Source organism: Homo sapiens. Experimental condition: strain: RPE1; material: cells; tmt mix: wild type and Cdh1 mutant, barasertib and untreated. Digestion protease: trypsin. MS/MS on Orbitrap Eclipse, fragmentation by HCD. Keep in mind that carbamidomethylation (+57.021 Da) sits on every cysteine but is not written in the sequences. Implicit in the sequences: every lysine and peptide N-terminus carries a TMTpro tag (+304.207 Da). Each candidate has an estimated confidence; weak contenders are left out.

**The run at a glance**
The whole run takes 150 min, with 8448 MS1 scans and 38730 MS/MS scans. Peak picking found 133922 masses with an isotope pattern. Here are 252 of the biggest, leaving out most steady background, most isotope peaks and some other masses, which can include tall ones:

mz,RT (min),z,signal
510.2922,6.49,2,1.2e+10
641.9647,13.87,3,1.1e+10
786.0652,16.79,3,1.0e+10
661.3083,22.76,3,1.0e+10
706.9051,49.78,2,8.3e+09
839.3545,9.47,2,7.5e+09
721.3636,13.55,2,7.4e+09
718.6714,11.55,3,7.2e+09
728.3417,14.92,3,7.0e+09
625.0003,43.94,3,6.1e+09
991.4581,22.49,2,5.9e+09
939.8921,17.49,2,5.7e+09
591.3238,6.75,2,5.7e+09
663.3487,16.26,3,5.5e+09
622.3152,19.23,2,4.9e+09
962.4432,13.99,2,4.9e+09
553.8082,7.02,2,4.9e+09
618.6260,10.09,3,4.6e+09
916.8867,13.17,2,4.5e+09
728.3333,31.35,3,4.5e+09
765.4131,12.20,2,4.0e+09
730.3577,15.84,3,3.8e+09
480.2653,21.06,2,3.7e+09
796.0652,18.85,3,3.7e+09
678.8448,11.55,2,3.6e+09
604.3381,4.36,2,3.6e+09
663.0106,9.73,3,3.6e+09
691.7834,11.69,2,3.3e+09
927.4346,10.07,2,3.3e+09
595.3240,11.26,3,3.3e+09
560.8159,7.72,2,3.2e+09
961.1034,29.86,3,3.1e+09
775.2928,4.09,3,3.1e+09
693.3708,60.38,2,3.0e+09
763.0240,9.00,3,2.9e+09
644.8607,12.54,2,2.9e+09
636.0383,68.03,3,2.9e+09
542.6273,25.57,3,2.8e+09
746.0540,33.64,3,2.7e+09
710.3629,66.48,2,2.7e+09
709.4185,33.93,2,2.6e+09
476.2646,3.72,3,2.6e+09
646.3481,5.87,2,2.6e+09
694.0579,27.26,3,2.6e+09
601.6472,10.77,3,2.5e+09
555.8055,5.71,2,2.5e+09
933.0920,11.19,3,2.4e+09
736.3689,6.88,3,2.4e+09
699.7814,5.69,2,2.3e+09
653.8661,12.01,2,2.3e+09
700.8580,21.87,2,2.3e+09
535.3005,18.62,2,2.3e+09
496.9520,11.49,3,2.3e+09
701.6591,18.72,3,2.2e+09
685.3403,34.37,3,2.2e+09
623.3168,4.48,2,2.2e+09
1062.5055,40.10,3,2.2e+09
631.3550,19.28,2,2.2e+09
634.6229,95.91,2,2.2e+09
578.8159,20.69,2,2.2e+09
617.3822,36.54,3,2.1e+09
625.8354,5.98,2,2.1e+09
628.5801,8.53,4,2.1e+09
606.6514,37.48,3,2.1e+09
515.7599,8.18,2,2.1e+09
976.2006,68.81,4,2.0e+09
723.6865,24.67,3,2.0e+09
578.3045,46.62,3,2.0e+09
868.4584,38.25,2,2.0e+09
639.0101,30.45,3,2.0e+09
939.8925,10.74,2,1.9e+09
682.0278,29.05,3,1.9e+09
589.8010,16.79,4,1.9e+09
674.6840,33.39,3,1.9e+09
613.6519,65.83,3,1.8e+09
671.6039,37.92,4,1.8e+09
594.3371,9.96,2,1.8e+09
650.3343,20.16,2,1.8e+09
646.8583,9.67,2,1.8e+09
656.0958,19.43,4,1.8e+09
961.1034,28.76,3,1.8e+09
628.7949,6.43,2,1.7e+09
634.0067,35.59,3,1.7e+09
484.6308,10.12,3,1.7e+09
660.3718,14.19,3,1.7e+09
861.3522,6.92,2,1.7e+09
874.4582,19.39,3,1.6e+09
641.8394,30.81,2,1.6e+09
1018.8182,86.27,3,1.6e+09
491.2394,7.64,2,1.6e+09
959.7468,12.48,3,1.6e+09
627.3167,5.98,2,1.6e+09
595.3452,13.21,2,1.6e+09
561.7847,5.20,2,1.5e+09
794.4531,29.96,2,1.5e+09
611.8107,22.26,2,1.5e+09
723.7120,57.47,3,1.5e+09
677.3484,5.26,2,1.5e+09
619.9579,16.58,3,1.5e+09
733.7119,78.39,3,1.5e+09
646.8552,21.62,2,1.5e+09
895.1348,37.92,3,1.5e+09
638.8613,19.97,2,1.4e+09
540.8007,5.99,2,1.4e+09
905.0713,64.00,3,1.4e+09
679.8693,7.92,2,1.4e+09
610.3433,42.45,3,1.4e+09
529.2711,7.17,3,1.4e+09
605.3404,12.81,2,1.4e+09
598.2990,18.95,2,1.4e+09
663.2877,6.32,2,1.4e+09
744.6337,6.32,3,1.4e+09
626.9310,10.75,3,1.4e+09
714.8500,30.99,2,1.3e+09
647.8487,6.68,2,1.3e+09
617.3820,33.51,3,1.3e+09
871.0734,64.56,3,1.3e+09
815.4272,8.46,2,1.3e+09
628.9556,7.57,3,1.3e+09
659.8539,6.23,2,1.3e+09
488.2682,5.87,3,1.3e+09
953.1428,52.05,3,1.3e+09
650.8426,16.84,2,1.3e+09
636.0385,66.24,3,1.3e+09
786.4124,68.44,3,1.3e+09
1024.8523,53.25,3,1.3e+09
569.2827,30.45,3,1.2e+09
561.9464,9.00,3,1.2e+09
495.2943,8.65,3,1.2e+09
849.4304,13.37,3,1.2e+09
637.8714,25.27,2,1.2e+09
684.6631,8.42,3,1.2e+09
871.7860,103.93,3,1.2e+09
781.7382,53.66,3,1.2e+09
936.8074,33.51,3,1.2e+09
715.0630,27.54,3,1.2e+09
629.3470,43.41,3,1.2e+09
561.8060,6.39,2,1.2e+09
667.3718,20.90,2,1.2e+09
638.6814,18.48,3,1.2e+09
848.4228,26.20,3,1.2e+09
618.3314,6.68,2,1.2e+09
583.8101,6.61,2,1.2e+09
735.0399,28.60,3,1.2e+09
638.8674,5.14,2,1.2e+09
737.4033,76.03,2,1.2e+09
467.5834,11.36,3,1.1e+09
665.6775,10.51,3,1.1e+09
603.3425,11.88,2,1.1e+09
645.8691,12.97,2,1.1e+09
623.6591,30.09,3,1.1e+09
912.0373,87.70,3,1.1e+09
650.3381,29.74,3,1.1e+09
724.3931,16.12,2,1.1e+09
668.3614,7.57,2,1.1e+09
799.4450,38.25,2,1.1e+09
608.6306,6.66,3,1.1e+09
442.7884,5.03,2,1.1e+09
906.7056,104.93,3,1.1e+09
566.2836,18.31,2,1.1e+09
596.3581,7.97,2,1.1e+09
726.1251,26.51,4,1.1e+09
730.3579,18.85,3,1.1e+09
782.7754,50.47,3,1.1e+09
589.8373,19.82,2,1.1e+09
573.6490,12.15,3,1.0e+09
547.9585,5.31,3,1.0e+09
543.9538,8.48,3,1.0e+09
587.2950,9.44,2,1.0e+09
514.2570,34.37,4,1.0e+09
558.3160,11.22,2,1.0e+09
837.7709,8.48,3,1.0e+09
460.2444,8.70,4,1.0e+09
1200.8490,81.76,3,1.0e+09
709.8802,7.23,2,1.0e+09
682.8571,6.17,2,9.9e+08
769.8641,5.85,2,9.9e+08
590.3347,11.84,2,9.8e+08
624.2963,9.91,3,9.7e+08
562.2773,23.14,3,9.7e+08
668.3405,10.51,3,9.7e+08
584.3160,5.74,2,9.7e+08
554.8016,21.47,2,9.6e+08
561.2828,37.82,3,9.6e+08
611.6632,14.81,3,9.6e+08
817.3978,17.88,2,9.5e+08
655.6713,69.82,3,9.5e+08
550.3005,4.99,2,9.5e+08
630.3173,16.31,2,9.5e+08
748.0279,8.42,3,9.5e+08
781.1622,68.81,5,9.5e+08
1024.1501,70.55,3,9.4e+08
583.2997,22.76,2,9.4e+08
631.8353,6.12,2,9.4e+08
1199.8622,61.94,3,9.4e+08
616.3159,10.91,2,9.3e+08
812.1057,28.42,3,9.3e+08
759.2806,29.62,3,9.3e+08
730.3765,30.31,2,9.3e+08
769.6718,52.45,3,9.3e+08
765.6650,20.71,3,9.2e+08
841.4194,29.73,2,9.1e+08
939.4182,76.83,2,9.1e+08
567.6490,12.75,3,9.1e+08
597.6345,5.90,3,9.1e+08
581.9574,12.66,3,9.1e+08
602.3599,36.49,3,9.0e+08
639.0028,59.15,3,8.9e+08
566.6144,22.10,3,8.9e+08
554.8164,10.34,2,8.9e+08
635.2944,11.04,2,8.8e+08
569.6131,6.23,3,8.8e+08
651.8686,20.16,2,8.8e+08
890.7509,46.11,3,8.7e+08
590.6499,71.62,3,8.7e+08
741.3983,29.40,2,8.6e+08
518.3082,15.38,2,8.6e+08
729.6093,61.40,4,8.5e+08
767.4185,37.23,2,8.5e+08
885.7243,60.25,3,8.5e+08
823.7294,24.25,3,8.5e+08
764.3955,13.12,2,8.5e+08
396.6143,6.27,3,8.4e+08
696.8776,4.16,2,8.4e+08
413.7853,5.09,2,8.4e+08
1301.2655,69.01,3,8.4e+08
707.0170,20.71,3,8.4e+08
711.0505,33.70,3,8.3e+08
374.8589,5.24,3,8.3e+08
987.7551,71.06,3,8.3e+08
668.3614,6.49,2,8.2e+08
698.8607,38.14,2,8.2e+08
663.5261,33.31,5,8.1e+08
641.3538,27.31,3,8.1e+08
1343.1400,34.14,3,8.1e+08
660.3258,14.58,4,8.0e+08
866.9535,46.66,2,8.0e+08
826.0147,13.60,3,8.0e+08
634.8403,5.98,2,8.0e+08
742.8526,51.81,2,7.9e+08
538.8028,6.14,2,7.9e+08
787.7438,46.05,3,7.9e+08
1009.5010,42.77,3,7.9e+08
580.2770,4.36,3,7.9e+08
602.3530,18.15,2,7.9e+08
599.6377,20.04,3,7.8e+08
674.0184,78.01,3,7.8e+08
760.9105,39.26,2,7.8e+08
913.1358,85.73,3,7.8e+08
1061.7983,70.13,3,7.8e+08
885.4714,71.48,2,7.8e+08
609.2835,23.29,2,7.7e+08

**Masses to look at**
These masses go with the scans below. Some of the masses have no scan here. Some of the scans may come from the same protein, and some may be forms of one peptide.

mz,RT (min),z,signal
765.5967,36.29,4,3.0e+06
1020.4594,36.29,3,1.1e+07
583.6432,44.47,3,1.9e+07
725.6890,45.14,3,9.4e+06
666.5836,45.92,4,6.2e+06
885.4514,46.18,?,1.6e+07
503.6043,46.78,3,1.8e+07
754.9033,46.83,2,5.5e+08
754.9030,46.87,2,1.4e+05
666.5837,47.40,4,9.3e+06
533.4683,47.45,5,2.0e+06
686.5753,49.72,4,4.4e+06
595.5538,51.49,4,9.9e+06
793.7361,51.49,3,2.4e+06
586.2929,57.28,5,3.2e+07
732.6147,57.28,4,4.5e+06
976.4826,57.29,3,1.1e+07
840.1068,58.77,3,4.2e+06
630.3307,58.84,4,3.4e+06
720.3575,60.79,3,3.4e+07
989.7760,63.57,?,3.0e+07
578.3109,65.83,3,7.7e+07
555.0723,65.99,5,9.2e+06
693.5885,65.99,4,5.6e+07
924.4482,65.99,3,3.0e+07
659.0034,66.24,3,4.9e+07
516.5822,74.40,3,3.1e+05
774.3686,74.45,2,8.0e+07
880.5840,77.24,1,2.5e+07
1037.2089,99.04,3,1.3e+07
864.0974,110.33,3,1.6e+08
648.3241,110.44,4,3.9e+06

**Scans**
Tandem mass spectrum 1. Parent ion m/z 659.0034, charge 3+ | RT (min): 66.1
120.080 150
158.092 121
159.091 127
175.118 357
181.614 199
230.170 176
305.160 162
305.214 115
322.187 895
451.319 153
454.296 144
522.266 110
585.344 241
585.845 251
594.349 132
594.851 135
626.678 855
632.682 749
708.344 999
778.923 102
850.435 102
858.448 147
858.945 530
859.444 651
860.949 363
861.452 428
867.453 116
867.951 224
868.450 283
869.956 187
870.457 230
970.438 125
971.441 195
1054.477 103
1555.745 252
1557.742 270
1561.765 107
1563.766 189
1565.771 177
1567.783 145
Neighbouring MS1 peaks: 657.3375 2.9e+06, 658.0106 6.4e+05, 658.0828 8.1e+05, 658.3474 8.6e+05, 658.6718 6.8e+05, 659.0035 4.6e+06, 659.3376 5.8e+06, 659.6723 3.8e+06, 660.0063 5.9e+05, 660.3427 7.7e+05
Sequence: SKT[+79.9663]FDWAEFR
Confidence: 0.55
Lower-ranked matches: S[+79.9663]KTFDWAEFR (0.40)
Same sequence; the site is what is uncertain.
Assigned peaks, assuming the first:
| m/z | ion |
|---|---|
| 120.080 | immonium F |
| 158.092 | y1-NH3 |
| 159.091 | immonium W |
| 175.118 | y1 |
| 305.160 | y2-NH3 |
| 305.214 | intact tag |
| 322.187 | y2 |
| 454.296 | b3-H3PO4++ |
| 522.266 | y4 |
| 585.344 | b5-H3PO4++ |
| 585.845 | b5-H3PO4++ isotope |
| 708.344 | y5 |
| 970.438 | y7 |

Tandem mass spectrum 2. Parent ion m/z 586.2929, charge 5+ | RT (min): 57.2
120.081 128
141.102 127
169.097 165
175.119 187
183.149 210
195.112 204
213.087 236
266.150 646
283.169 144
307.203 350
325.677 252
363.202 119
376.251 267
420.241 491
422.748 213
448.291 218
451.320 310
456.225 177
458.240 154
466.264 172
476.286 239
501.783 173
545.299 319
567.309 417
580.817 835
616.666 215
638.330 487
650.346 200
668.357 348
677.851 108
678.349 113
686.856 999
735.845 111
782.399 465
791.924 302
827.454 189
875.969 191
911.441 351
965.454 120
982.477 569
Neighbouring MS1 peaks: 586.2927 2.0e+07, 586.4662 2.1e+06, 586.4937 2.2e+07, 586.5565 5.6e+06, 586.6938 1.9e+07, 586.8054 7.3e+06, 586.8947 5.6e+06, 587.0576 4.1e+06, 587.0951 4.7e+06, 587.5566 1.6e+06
Sequence: DFTNEAPPAPLPDASASPLS[+79.9663]PHRR
Confidence: 0.90
Lower-ranked matches: DFTNEAPPAPLPDASAS[+79.9663]PLSPHRR (0.10)
Same sequence; the site is what is uncertain.
Assigned peaks, assuming the first:
| m/z | ion |
|---|---|
| 120.081 | immonium F |
| 141.102 | int(AP-CO) |
| 169.097 | int(AP) |
| 175.119 | y1 |
| 195.112 | int(PP) |
| 213.087 | int(PD) |
| 266.150 | int(APP) |
| 283.169 | y4++ |
| 363.202 | int(PPAP) |
| 420.241 | b1 |
| 422.748 | y7-H3PO4++ |
| 466.264 | y8-H3PO4++ |
| 476.286 | int(PPAPL) |
| 501.783 | y9-H3PO4++ |
| 545.299 | y10-H3PO4++ |
| 567.309 | b2 |
| 580.817 | y11-H3PO4++ |
| 638.330 | y12-H3PO4++ |
| 650.346 | b3-H2O |
| 668.357 | b3 |
| 686.856 | y13-H3PO4++ |
| 735.845 | y13++ |
| 782.399 | b4 |
| 791.924 | y15-H3PO4++ |
| 875.969 | y17-H3PO4++ |
| 911.441 | b5 |
| 965.454 | b6-NH3 |
| 982.477 | b6 |

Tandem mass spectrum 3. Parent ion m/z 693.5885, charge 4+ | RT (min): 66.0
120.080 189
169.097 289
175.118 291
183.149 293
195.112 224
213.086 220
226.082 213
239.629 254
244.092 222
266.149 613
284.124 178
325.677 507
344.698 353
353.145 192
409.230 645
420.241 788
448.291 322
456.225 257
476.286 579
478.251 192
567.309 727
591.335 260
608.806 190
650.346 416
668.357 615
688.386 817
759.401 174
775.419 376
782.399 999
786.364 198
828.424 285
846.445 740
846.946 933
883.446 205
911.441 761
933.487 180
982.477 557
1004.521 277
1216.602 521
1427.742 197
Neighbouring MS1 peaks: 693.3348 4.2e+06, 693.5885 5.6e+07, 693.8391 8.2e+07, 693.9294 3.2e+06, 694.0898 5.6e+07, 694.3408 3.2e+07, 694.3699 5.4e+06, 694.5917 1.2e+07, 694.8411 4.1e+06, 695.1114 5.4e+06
Compared with scan 2, the neutral mass is about 156.10 Da lighter. Recurring here: scan 2's b1, b2, b3, b4, b5, b6 and y1.
Sequence: DFTNEAPPAPLPDASASPLS[+79.9663]PHR
Confidence: 0.99
Assigned peaks:
| m/z | ion |
|---|---|
| 120.080 | immonium F |
| 169.097 | int(AP) |
| 175.118 | y1 |
| 195.112 | int(PP) |
| 213.086 | int(PD) |
| 226.082 | int(NE-H2O) |
| 239.629 | y4-H3PO4++ |
| 244.092 | int(NE) |
| 266.149 | int(APP) |
| 284.124 | int(PDA) |
| 344.698 | y6-H3PO4++ |
| 409.230 | y3 |
| 420.241 | b1 |
| 476.286 | int(PPAPL) |
| 478.251 | y4-H3PO4 |
| 567.309 | b2 |
| 591.335 | y5-H3PO4 |
| 608.806 | y12-H3PO4++ |
| 650.346 | b3-H2O |
| 668.357 | b3 |
| 688.386 | y6-H3PO4 |
| 775.419 | y7-H3PO4 |
| 782.399 | b4 |
| 786.364 | y6 |
| 883.446 | a5 |
| 911.441 | b5 |
| 933.487 | y9-H3PO4 |
| 982.477 | b6 |
| 1004.521 | y10-H3PO4 |
| 1216.602 | y12-H3PO4 |

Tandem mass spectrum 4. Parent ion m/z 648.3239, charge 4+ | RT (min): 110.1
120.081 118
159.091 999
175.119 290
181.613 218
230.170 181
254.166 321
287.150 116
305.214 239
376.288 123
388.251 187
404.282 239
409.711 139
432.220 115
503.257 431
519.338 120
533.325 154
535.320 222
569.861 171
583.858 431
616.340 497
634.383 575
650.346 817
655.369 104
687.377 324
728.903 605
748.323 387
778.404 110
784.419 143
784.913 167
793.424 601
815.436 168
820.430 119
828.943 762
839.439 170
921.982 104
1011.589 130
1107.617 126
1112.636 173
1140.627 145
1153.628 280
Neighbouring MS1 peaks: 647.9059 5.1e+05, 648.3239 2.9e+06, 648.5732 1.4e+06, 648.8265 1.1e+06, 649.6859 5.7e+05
Sequence: T[+79.9663]FDWAEFRPIQQALAQER
Confidence: 0.99
Assigned peaks:
| m/z | ion |
|---|---|
| 120.081 | immonium F |
| 159.091 | immonium W |
| 175.119 | y1 |
| 305.214 | intact tag |
| 432.220 | y3 |
| 503.257 | y4 |
| 535.320 | b2-H3PO4 |
| 616.340 | y5 |
| 650.346 | b3-H3PO4 |
| 655.369 | y11++ |
| 687.377 | y6 |
| 728.903 | y12++ |
| 748.323 | b3 |
| 784.419 | y13-H2O++ |
| 784.913 | y13-NH3++ |
| 793.424 | y13++ |
| 815.436 | y7 |
| 820.430 | y14-NH3++ |
| 828.943 | y14++ |
| 839.439 | b11-H3PO4++ |
| 921.982 | y15++ |
| 1153.628 | y10 |

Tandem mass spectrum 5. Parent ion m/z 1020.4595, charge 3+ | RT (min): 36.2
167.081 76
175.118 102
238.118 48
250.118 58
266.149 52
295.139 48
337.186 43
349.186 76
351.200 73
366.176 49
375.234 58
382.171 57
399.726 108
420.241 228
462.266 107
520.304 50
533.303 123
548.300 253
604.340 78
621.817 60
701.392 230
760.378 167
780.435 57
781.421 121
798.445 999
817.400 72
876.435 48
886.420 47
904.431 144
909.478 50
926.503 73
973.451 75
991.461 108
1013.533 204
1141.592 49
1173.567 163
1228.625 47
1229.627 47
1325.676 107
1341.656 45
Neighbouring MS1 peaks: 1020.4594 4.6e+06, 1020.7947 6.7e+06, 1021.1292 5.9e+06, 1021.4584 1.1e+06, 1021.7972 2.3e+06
Sequence: DQPDGSSLS[+79.9663]PAQS[+79.9663]PSQSQPPAASSLR
Confidence: 0.98
Assigned peaks:
| m/z | ion |
|---|---|
| 175.118 | y1 |
| 266.149 | int(PPA) |
| 337.186 | int(PPAA) |
| 351.200 | y7++ |
| 375.234 | y3 |
| 399.726 | y8++ |
| 420.241 | b1 |
| 462.266 | y4 |
| 520.304 | a2 |
| 533.303 | y5 |
| 548.300 | b2 |
| 604.340 | y6 |
| 701.392 | y7 |
| 760.378 | b4 |
| 780.435 | y8-H2O |
| 781.421 | y8-NH3 |
| 798.445 | y8 |
| 817.400 | b5 |
| 876.435 | a6 |
| 886.420 | b6-H2O |
| 904.431 | b6 |
| 909.478 | y9-NH3 |
| 926.503 | y9 |
| 973.451 | b7-H2O |
| 991.461 | b7 |
| 1013.533 | y10 |
| 1141.592 | y11 |
| 1173.567 | b9-H3PO4 |
| 1228.625 | y12 |
| 1229.627 | y12 isotope |
| 1325.676 | y13 |
| 1341.656 | b11-H3PO4 |

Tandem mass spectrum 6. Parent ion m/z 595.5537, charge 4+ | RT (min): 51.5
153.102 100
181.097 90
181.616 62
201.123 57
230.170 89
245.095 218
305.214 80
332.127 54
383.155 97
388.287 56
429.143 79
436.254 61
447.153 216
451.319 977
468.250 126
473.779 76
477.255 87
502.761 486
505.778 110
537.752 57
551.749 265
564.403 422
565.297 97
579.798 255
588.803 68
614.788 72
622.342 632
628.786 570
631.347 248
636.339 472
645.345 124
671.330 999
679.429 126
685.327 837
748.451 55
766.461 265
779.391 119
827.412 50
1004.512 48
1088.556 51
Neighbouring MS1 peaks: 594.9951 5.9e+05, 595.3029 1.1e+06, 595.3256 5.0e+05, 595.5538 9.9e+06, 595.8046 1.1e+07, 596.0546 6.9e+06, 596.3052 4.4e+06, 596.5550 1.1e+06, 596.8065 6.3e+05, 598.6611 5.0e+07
Sequence: MEVDRS[+79.9663]PGLPM[+15.9949]SDLK
Confidence: 0.99
Assigned peaks:
| m/z | ion |
|---|---|
| 245.095 | int(PM[+15.9949]) |
| 305.214 | intact tag |
| 332.127 | int(PM[+15.9949]S) |
| 436.254 | b1 |
| 447.153 | int(PM[+15.9949]SD) |
| 451.319 | y1 |
| 468.250 | b5++ |
| 473.779 | y6-CH4SO++ |
| 502.761 | b6-H3PO4++ |
| 505.778 | y6++ |
| 551.749 | b6++ |
| 564.403 | y2 |
| 565.297 | b2 |
| 579.798 | b8-H3PO4++ |
| 628.786 | b8++ |
| 636.339 | b9-H3PO4++ |
| 679.429 | y3 |
| 685.327 | b9++ |
| 748.451 | y4-H2O |
| 766.461 | y4 |
| 779.391 | b4 |
| 1004.512 | b6-H3PO4 |

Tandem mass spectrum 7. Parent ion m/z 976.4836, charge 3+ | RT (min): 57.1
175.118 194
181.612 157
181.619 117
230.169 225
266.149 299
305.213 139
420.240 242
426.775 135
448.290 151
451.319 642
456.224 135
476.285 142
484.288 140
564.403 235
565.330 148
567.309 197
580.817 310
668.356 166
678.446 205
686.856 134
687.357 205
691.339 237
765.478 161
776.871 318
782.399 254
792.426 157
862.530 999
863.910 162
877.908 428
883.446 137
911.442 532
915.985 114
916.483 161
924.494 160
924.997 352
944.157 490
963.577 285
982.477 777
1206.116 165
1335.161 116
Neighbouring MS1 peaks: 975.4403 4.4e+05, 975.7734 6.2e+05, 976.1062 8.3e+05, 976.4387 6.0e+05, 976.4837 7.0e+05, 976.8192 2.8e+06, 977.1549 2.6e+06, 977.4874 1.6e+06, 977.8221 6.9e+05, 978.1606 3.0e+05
Sequence: DFTNEAPPAPLPDASASPLS[+79.9663]PHRR
Confidence: 0.40
Lower-ranked matches: DFTNEAPPAPLPDASAS[+79.9663]PLSPHRR (0.35); DFTNEAPPAPLPDAS[+79.9663]ASPLSPHRR (0.15)
Same sequence; the site is what is uncertain.
Assigned peaks, assuming the first:
| m/z | ion |
|---|---|
| 175.118 | y1 |
| 266.149 | int(APP) |
| 305.213 | intact tag |
| 420.240 | b1 |
| 476.285 | int(PPAPL) |
| 565.330 | y4 |
| 567.309 | b2 |
| 580.817 | y11-H3PO4++ |
| 668.356 | b3 |
| 686.856 | y13-H3PO4++ |
| 687.357 | y13-H3PO4++ isotope |
| 782.399 | b4 |
| 883.446 | a5 |
| 911.442 | b5 |
| 924.494 | y18-H3PO4++ |
| 924.997 | y18-H3PO4++ isotope |
| 982.477 | b6 |

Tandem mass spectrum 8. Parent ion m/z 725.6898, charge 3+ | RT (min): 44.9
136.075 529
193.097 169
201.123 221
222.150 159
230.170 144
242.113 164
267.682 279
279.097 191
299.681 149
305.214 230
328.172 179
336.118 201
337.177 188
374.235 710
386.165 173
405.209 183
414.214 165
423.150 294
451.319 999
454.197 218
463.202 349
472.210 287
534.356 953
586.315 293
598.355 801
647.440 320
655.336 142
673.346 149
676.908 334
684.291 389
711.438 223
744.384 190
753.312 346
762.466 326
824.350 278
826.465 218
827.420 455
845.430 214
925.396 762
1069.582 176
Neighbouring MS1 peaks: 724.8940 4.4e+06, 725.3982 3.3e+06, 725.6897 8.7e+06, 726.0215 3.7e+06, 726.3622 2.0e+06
Sequence: S[+79.9663]PDSATVSGYDIM[+15.9949]K
Confidence: 0.99
Assigned peaks:
| m/z | ion |
|---|---|
| 136.075 | immonium Y |
| 201.123 | int(TV) |
| 267.682 | y2-CH4SO++ |
| 279.097 | int(YD) |
| 299.681 | y2++ |
| 305.214 | intact tag |
| 336.118 | int(GYD) |
| 423.150 | int(SGYD) |
| 451.319 | y1 |
| 472.210 | b1 |
| 534.356 | y2-CH4SO |
| 586.315 | b3-H3PO4 |
| 598.355 | y2 |
| 647.440 | y3-CH4SO |
| 673.346 | b4-H3PO4 |
| 684.291 | b3 |
| 711.438 | y3 |
| 744.384 | b5-H3PO4 |
| 753.312 | b4-H2O |
| 762.466 | y4-CH4SO |
| 824.350 | b5-H2O |
| 826.465 | y4 |
| 845.430 | b6-H3PO4 |
| 925.396 | b6-H2O |
| 1069.582 | y7-CH4SO |

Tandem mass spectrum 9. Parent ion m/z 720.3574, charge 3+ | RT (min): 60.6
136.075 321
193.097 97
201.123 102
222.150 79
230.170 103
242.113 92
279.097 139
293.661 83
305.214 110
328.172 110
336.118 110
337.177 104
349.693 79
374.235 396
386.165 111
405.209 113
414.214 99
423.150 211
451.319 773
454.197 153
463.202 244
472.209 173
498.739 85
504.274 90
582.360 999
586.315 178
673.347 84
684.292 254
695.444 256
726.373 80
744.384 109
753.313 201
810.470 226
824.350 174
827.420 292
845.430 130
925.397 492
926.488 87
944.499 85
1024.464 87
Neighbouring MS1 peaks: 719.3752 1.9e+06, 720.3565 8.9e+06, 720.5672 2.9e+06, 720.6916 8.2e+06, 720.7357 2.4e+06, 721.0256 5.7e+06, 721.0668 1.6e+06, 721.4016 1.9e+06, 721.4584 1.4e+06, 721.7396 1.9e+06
Against scan 8, the neutral mass is about 16.00 Da lighter. The peaks in common include scan 8's b1, b3 and y1. Moved by the same mass: scan 8's y2 to 582.360, y3 to 695.444, y4 to 810.470.
Sequence: S[+79.9663]PDSATVSGYDIMK
Confidence: 0.99
Assigned peaks:
| m/z | ion |
|---|---|
| 136.075 | immonium Y |
| 201.123 | int(TV) |
| 279.097 | int(YD) |
| 305.214 | intact tag |
| 336.118 | int(GYD) |
| 423.150 | int(SGYD) |
| 451.319 | y1 |
| 472.209 | b1 |
| 582.360 | y2 |
| 586.315 | b3-H3PO4 |
| 673.347 | b4-H3PO4 |
| 684.292 | b3 |
| 695.444 | y3 |
| 744.384 | b5-H3PO4 |
| 753.313 | b4-H2O |
| 810.470 | y4 |
| 824.350 | b5-H2O |
| 845.430 | b6-H3PO4 |
| 925.397 | b6-H2O |
| 944.499 | b7-H3PO4 |
| 1024.464 | b7-H2O |

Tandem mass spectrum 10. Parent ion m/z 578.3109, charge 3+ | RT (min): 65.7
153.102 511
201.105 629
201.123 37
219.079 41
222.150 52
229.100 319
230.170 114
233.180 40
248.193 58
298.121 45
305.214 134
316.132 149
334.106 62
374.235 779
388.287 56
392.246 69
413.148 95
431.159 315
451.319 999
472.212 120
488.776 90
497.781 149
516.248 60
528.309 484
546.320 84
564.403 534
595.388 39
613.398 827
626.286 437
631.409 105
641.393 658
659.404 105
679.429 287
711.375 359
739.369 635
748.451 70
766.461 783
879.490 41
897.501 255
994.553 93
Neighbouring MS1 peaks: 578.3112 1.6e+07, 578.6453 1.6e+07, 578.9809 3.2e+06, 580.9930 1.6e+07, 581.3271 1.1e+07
Against scan 6, the neutral mass is about 646.27 Da lighter. Recurring here: that scan's y1, y2, y3 and y4.
Sequence: S[+79.9663]PGLPMSDLK
Confidence: 0.99
Assigned peaks:
| m/z | ion |
|---|---|
| 201.105 | int(PM-CO) |
| 219.079 | int(MS) |
| 229.100 | int(PM) |
| 298.121 | int(PMS-H2O) |
| 305.214 | intact tag |
| 316.132 | int(PMS) |
| 334.106 | int(MSD) |
| 431.159 | int(PMSD) |
| 451.319 | y1 |
| 472.212 | b1 |
| 488.776 | y6-H2O++ |
| 497.781 | y6++ |
| 528.309 | b3-H3PO4 |
| 564.403 | y2 |
| 626.286 | b3 |
| 641.393 | b4-H3PO4 |
| 679.429 | y3 |
| 711.375 | a4 |
| 739.369 | b4 |
| 748.451 | y4-H2O |
| 766.461 | y4 |
| 879.490 | y5-H2O |
| 897.501 | y5 |
| 994.553 | y6 |

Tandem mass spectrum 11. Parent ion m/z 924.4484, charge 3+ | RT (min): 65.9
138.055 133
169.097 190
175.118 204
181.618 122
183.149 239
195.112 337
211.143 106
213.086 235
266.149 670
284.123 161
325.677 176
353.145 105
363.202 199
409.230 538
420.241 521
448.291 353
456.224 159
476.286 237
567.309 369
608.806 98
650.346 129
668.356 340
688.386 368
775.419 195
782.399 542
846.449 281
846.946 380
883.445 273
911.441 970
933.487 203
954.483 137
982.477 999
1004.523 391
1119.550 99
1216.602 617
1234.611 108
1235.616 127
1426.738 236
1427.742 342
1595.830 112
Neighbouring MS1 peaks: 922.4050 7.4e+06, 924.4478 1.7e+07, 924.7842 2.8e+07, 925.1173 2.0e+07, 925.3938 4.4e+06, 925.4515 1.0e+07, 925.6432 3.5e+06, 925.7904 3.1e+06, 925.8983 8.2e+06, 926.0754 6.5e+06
The same neutral mass as scan 3, in a different charge state and at about the same time. Shared peaks include that scan's b1, b2, b3, b4, b5, b6, y1 and y3.
Sequence: DFTNEAPPAPLPDASASPLS[+79.9663]PHR
Confidence: 0.99
Assigned peaks:
| m/z | ion |
|---|---|
| 169.097 | int(AP) |
| 175.118 | y1 |
| 183.149 | int(PL-CO) |
| 195.112 | int(PP) |
| 211.143 | int(PL) |
| 213.086 | int(PD) |
| 266.149 | int(APP) |
| 284.123 | int(PDA) |
| 363.202 | int(PPAP) |
| 409.230 | y3 |
| 420.241 | b1 |
| 476.286 | int(PPAPL) |
| 567.309 | b2 |
| 608.806 | y12-H3PO4++ |
| 650.346 | b3-H2O |
| 668.356 | b3 |
| 688.386 | y6-H3PO4 |
| 775.419 | y7-H3PO4 |
| 782.399 | b4 |
| 846.449 | y8-H3PO4 |
| 883.445 | a5 |
| 911.441 | b5 |
| 933.487 | y9-H3PO4 |
| 954.483 | a6 |
| 982.477 | b6 |
| 1004.523 | y10-H3PO4 |
| 1119.550 | y11-H3PO4 |
| 1216.602 | y12-H3PO4 |
| 1426.738 | y14-H3PO4 |
| 1427.742 | y14-H3PO4 isotope |

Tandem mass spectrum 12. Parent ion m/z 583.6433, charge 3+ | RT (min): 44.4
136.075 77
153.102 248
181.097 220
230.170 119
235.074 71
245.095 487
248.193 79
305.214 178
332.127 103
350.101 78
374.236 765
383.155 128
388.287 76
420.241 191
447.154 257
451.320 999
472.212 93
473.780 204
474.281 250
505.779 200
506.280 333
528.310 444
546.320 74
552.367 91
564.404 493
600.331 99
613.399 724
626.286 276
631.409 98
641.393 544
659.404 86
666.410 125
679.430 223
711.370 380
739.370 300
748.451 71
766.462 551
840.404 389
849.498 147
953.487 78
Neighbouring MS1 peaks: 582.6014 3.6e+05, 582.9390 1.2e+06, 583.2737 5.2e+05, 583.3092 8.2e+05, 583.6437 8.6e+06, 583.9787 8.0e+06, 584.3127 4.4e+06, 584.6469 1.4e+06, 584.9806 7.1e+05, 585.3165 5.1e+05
Compared with scan 10, the neutral mass is about 16.00 Da heavier. Recurring here: scan 10's b1, b3, b4, y1, y2, y3 and y4. Shifted by that mass, divided by the ion's charge: scan 10's y6++ to 505.779.
Sequence: S[+79.9663]PGLPM[+15.9949]SDLK
Confidence: 0.99
Assigned peaks:
| m/z | ion |
|---|---|
| 235.074 | int(M[+15.9949]S) |
| 245.095 | int(PM[+15.9949]) |
| 305.214 | intact tag |
| 332.127 | int(PM[+15.9949]S) |
| 350.101 | int(M[+15.9949]SD) |
| 447.154 | int(PM[+15.9949]SD) |
| 451.320 | y1 |
| 472.212 | b1 |
| 473.780 | y6-CH4SO++ |
| 505.779 | y6++ |
| 528.310 | b3-H3PO4 |
| 564.404 | y2 |
| 626.286 | b3 |
| 641.393 | b4-H3PO4 |
| 679.430 | y3 |
| 739.370 | b4 |
| 748.451 | y4-H2O |
| 766.462 | y4 |
| 849.498 | y5-CH4SO |

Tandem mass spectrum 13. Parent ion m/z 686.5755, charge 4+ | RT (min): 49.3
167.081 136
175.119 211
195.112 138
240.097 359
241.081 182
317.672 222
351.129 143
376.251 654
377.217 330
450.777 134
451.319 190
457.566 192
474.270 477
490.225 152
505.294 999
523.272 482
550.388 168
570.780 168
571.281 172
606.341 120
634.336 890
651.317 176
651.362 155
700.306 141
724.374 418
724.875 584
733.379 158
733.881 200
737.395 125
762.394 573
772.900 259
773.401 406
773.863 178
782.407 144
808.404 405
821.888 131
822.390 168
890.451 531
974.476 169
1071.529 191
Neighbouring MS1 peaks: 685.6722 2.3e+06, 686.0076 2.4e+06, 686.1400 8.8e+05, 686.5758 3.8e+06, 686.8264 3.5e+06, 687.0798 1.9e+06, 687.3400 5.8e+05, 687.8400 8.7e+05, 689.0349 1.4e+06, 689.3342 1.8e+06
Sequence: AEEQQLPPPLS[+79.9663]PPS[+79.9663]PSTPNHR
Confidence: 0.99
Assigned peaks:
| m/z | ion |
|---|---|
| 175.119 | y1 |
| 195.112 | int(PP) |
| 376.251 | b1 |
| 505.294 | b2 |
| 523.272 | y4 |
| 606.341 | a3 |
| 634.336 | b3 |
| 762.394 | b4 |
| 808.404 | y7 |
| 821.888 | y15-H3PO4++ |
| 822.390 | y15-H3PO4++ isotope |
| 890.451 | b5 |
| 974.476 | y9-H3PO4 |
| 1071.529 | y10-H3PO4 |

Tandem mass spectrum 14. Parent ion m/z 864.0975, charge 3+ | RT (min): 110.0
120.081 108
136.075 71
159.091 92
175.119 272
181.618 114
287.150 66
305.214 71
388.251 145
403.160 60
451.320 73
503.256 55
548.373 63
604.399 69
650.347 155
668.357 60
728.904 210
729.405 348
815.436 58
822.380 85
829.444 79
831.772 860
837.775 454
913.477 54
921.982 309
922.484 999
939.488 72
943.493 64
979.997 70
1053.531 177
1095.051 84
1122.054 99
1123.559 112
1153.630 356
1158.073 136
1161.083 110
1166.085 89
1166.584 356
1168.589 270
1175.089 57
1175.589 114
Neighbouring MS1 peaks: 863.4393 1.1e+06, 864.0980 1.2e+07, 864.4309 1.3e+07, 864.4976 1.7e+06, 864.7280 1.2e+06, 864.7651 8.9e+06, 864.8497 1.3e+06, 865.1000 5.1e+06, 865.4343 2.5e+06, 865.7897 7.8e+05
The same neutral mass as scan 4, in a different charge state and at about the same time. The peaks in common include scan 4's y1, y4, y7, y10, y12++ and y15++.
Sequence: T[+79.9663]FDWAEFRPIQQALAQER
Confidence: 0.90
Assigned peaks:
| m/z | ion |
|---|---|
| 120.081 | immonium F |
| 159.091 | immonium W |
| 175.119 | y1 |
| 305.214 | intact tag |
| 503.256 | y4 |
| 650.347 | b3-H3PO4 |
| 728.904 | y12++ |
| 729.405 | y12++ isotope |
| 815.436 | y7 |
| 913.477 | y15-NH3++ |
| 921.982 | y15++ |
| 943.493 | y8 |
| 1153.630 | y10 |

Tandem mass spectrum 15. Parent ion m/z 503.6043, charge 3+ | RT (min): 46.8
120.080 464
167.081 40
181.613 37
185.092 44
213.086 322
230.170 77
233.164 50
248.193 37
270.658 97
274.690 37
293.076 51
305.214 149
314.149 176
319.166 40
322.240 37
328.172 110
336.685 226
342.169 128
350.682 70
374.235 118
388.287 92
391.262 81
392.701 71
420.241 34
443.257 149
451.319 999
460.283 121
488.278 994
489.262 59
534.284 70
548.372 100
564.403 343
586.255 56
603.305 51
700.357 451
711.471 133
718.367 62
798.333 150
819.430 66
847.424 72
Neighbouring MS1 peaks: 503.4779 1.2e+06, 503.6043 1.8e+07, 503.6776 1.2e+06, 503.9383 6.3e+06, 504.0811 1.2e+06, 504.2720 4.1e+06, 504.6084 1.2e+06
Sequence: S[+79.9663]NPDFLK
Confidence: 0.99
Assigned peaks:
| m/z | ion |
|---|---|
| 120.080 | immonium F |
| 185.092 | int(PD-CO) |
| 213.086 | int(PD) |
| 305.214 | intact tag |
| 451.319 | y1 |
| 488.278 | b2-H3PO4 |
| 564.403 | y2 |
| 586.255 | b2 |
| 700.357 | b4-H3PO4 |
| 711.471 | y3 |
| 798.333 | b4 |
| 847.424 | b5-H3PO4 |

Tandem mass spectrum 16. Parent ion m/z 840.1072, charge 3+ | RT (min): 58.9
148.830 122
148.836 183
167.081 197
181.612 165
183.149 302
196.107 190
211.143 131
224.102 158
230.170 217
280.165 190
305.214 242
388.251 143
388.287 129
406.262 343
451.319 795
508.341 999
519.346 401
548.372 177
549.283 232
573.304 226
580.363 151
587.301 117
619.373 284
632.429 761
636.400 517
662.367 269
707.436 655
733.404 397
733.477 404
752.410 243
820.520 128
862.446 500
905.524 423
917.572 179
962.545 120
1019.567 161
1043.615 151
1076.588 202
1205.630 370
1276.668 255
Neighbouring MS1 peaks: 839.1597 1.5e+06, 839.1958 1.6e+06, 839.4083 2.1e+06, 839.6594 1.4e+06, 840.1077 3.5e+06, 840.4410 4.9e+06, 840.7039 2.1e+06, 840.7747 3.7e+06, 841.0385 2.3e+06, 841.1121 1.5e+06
Sequence: TLLTGDGGGEATGS[+79.9663]PLAQGK
Confidence: 0.98
Assigned peaks:
| m/z | ion |
|---|---|
| 183.149 | int(PL-CO) |
| 211.143 | int(PL) |
| 305.214 | intact tag |
| 406.262 | b1 |
| 451.319 | y1 |
| 508.341 | y2 |
| 519.346 | b2 |
| 619.373 | y3-NH3 |
| 632.429 | b3 |
| 636.400 | y3 |
| 707.436 | y4 |
| 733.477 | b4 |
| 820.520 | y5 |
| 905.524 | b6 |
| 917.572 | y6 |
| 962.545 | b7 |
| 1019.567 | b8 |
| 1043.615 | y8-H3PO4 |
| 1076.588 | b9 |
| 1205.630 | b10 |
| 1276.668 | b11 |

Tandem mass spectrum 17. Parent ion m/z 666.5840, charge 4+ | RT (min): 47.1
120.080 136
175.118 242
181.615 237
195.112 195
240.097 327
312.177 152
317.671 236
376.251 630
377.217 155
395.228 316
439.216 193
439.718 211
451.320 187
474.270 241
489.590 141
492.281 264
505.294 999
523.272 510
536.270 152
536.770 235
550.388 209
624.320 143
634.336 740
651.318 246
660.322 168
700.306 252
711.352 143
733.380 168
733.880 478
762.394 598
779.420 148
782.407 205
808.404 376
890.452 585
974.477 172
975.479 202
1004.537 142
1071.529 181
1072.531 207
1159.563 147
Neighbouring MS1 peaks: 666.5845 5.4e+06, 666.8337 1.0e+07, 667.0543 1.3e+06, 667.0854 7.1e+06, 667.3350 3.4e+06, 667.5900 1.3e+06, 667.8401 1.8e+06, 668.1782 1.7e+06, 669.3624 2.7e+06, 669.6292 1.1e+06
Against scan 13, this peptide measures about 79.97 Da lighter. The peaks in common include that scan's b1, b2, b3, b4, b5, y1, y4 and y7.
Sequence: AEEQQLPPPLSPPS[+79.9663]PSTPNHR
Confidence: 0.99
Assigned peaks:
| m/z | ion |
|---|---|
| 175.118 | y1 |
| 195.112 | int(PP) |
| 312.177 | y2 |
| 376.251 | b1 |
| 395.228 | int(PPLS) |
| 439.216 | y8-H3PO4++ |
| 439.718 | y8-H3PO4++ isotope |
| 492.281 | int(PPPLS) |
| 505.294 | b2 |
| 523.272 | y4 |
| 536.270 | y10-H3PO4++ |
| 624.320 | y5 |
| 634.336 | b3 |
| 711.352 | y6 |
| 733.380 | y14-H3PO4++ |
| 762.394 | b4 |
| 808.404 | y7 |
| 890.452 | b5 |
| 974.477 | y9-H3PO4 |
| 975.479 | y9-H3PO4 isotope |
| 1071.529 | y10-H3PO4 |
| 1072.531 | y10-H3PO4 isotope |

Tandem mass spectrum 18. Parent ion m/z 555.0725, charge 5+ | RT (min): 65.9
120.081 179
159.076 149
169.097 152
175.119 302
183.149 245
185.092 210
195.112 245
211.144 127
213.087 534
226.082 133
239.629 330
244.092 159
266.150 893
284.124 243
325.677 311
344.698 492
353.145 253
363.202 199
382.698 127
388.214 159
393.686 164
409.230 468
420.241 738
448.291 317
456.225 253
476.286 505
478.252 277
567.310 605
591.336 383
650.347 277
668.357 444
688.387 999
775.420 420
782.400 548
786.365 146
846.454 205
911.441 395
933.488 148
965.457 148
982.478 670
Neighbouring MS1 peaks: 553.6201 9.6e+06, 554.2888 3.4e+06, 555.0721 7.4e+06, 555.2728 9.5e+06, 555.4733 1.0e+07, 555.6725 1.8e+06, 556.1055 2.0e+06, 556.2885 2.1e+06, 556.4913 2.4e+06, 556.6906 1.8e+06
The same neutral mass as scan 3, at another charge and at about the same time. Recurring here: that scan's b2, b3, b4, b5, b6, y1, y3 and y6.
Sequence: DFTNEAPPAPLPDASASPLS[+79.9663]PHR
Confidence: 0.99
Assigned peaks:
| m/z | ion |
|---|---|
| 120.081 | immonium F |
| 159.076 | int(AS) |
| 169.097 | int(AP) |
| 175.119 | y1 |
| 183.149 | int(PL-CO) |
| 185.092 | int(SP) |
| 195.112 | int(PP) |
| 211.144 | int(PL) |
| 213.087 | int(PD) |
| 226.082 | int(NE-H2O) |
| 239.629 | y4-H3PO4++ |
| 244.092 | int(NE) |
| 266.150 | int(APP) |
| 284.124 | int(PDA) |
| 344.698 | y6-H3PO4++ |
| 363.202 | int(PPAP) |
| 388.214 | y7-H3PO4++ |
| 393.686 | y6++ |
| 409.230 | y3 |
| 420.241 | b1 |
| 476.286 | int(PPAPL) |
| 478.252 | y4-H3PO4 |
| 567.310 | b2 |
| 591.336 | y5-H3PO4 |
| 650.347 | b3-H2O |
| 668.357 | b3 |
| 688.387 | y6-H3PO4 |
| 775.420 | y7-H3PO4 |
| 782.400 | b4 |
| 786.365 | y6 |
| 846.454 | y8-H3PO4 |
| 911.441 | b5 |
| 933.488 | y9-H3PO4 |
| 965.457 | b6-NH3 |
| 982.478 | b6 |

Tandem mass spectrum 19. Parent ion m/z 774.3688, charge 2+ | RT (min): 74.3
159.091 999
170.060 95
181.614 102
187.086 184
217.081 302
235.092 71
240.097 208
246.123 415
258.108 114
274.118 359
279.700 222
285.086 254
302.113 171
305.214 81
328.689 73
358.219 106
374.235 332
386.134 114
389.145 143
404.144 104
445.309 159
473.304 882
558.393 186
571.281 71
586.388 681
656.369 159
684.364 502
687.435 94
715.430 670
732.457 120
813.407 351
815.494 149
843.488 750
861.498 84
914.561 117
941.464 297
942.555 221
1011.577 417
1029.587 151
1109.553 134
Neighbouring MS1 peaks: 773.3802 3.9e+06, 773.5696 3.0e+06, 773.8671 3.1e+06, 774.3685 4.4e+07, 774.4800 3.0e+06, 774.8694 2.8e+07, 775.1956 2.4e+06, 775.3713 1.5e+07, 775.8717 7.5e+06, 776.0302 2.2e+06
Sequence: S[+79.9663]VIEQVSWDT
Confidence: 0.99
Assigned peaks:
| m/z | ion |
|---|---|
| 159.091 | immonium W |
| 217.081 | y2-H2O |
| 235.092 | y2 |
| 240.097 | int(EQ-H2O) |
| 246.123 | int(SW-CO) |
| 258.108 | int(EQ) |
| 274.118 | int(SW) |
| 302.113 | int(WD) |
| 305.214 | intact tag |
| 389.145 | int(SWD) |
| 473.304 | b2-H3PO4 |
| 571.281 | b2 |
| 586.388 | b3-H3PO4 |
| 656.369 | a3 |
| 684.364 | b3 |
| 715.430 | b4-H3PO4 |
| 813.407 | b4 |
| 843.488 | b5-H3PO4 |
| 941.464 | b5 |
| 942.555 | b6-H3PO4 |
| 1029.587 | b7-H3PO4 |
| 1109.553 | b7-H2O |

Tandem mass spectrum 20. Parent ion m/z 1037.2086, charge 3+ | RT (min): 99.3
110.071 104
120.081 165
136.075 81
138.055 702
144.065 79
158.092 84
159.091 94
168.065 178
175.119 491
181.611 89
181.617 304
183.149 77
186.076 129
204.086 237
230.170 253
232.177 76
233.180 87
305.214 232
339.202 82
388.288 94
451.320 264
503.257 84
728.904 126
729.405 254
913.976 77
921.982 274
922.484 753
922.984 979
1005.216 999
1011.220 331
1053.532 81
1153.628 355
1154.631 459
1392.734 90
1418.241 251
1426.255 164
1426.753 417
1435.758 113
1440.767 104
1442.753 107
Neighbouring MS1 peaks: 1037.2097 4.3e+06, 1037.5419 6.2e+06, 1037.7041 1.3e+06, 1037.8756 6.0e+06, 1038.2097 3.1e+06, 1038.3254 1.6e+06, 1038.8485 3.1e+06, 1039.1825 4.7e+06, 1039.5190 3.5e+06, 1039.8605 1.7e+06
Compared with scan 14, this peptide measures about 519.33 Da heavier. Shared peaks include scan 14's y1, y4, y10, y12++ and y15++.
Sequence: S[+79.9663]KTFDWAEFRPIQQALAQER
Confidence: 0.60
Lower-ranked matches: SKT[+79.9663]FDWAEFRPIQQALAQER (0.30)
Same sequence; the site is what is uncertain.
Assigned peaks, assuming the first:
| m/z | ion |
|---|---|
| 120.081 | immonium F |
| 158.092 | y1-NH3 |
| 159.091 | immonium W |
| 175.119 | y1 |
| 305.214 | intact tag |
| 503.257 | y4 |
| 728.904 | y12++ |
| 921.982 | y15++ |
| 1153.628 | y10 |
| 1154.631 | y10 isotope |

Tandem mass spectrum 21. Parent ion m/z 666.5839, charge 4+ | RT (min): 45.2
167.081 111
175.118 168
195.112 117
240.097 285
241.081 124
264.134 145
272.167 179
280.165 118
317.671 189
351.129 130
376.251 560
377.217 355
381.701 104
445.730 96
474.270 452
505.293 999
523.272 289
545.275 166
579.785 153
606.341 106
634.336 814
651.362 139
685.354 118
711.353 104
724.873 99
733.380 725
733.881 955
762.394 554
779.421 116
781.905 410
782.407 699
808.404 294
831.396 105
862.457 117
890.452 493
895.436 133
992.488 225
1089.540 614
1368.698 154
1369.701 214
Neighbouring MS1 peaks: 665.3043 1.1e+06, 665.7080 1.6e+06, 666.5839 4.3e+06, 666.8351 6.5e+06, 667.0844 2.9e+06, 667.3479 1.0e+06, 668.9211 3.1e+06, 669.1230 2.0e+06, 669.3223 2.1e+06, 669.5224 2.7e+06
Same precursor as scan 17, but 2 min earlier. A modification may sit on another residue here, which would move the fragments between the two sites. Shared peaks include scan 17's b2, b3, b4, b5, y1, y4, y6 and y7.
Sequence: AEEQQLPPPLS[+79.9663]PPSPSTPNHR
Confidence: 0.99
Assigned peaks:
| m/z | ion |
|---|---|
| 175.118 | y1 |
| 195.112 | int(PP) |
| 376.251 | b1 |
| 505.293 | b2 |
| 523.272 | y4 |
| 545.275 | y10++ |
| 579.785 | y11-H3PO4++ |
| 606.341 | a3 |
| 634.336 | b3 |
| 711.353 | y6 |
| 733.380 | y14-H3PO4++ |
| 733.881 | y14-H3PO4++ isotope |
| 762.394 | b4 |
| 781.905 | y15-H3PO4++ |
| 782.407 | y15-H3PO4++ isotope |
| 808.404 | y7 |
| 862.457 | a5 |
| 890.452 | b5 |
| 895.436 | y8 |
| 992.488 | y9 |
| 1089.540 | y10 |
| 1368.698 | y13-H3PO4 |
| 1369.701 | y13-H3PO4 isotope |

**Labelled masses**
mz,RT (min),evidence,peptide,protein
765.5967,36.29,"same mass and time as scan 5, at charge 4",DQPDGSSLS[+79.9663]PAQS[+79.9663]PSQSQPPAASSLR,MPRIP
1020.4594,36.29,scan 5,DQPDGSSLS[+79.9663]PAQS[+79.9663]PSQSQPPAASSLR,MPRIP
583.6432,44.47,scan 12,S[+79.9663]PGLPM[+15.9949]SDLK,MPRIP
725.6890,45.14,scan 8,S[+79.9663]PDSATVSGYDIM[+15.9949]K,MPRIP
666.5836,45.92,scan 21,AEEQQLPPPLS[+79.9663]PPSPSTPNHR,MPRIP
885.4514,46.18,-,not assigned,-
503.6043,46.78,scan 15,S[+79.9663]NPDFLK,MPRIP
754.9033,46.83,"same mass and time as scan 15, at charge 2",S[+79.9663]NPDFLK,MPRIP
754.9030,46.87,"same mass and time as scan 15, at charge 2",S[+79.9663]NPDFLK,MPRIP
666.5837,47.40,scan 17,AEEQQLPPPLSPPS[+79.9663]PSTPNHR,MPRIP
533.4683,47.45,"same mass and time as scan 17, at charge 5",AEEQQLPPPLSPPS[+79.9663]PSTPNHR,MPRIP
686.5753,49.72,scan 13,AEEQQLPPPLS[+79.9663]PPS[+79.9663]PSTPNHR,MPRIP
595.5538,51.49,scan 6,MEVDRS[+79.9663]PGLPM[+15.9949]SDLK,MPRIP
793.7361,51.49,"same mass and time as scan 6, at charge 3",MEVDRS[+79.9663]PGLPM[+15.9949]SDLK,MPRIP
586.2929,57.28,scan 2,DFTNEAPPAPLPDASASPLS[+79.9663]PHRR (site uncertain),MPRIP
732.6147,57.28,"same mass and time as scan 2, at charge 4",DFTNEAPPAPLPDASASPLS[+79.9663]PHRR (site uncertain),MPRIP
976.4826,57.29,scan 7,DFTNEAPPAPLPDASASPLS[+79.9663]PHRR (site uncertain),MPRIP
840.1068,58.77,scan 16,TLLTGDGGGEATGS[+79.9663]PLAQGK,MPRIP
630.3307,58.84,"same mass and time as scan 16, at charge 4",TLLTGDGGGEATGS[+79.9663]PLAQGK,MPRIP
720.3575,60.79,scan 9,S[+79.9663]PDSATVSGYDIMK,MPRIP
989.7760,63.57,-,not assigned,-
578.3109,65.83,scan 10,S[+79.9663]PGLPMSDLK,MPRIP
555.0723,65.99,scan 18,DFTNEAPPAPLPDASASPLS[+79.9663]PHR,MPRIP
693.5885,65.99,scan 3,DFTNEAPPAPLPDASASPLS[+79.9663]PHR,MPRIP
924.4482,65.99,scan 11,DFTNEAPPAPLPDASASPLS[+79.9663]PHR,MPRIP
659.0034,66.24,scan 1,SKT[+79.9663]FDWAEFR (site uncertain),MPRIP
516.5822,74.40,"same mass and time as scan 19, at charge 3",S[+79.9663]VIEQVSWDT,MPRIP
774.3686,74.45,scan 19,S[+79.9663]VIEQVSWDT,MPRIP
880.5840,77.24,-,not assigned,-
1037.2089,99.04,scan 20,S[+79.9663]KTFDWAEFRPIQQALAQER (site uncertain),MPRIP
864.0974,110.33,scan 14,T[+79.9663]FDWAEFRPIQQALAQER,MPRIP
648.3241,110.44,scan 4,T[+79.9663]FDWAEFRPIQQALAQER,MPRIP

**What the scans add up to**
- Scans 1, 2, 3, 4, 5, 6, 7, 8, 9, 10, 11, 12, 13, 14, 15, 16, 17, 18, 19, 20 and 21: 13 peptides of Myosin phosphatase Rho-interacting protein (MPRIP, Q6WCQ1). These scans cover residues 212-237, 279-299, 346-369, 540-559, 614-628, 878-897, 977-990, 993-999 and 1016-1025 of its 1025 residues.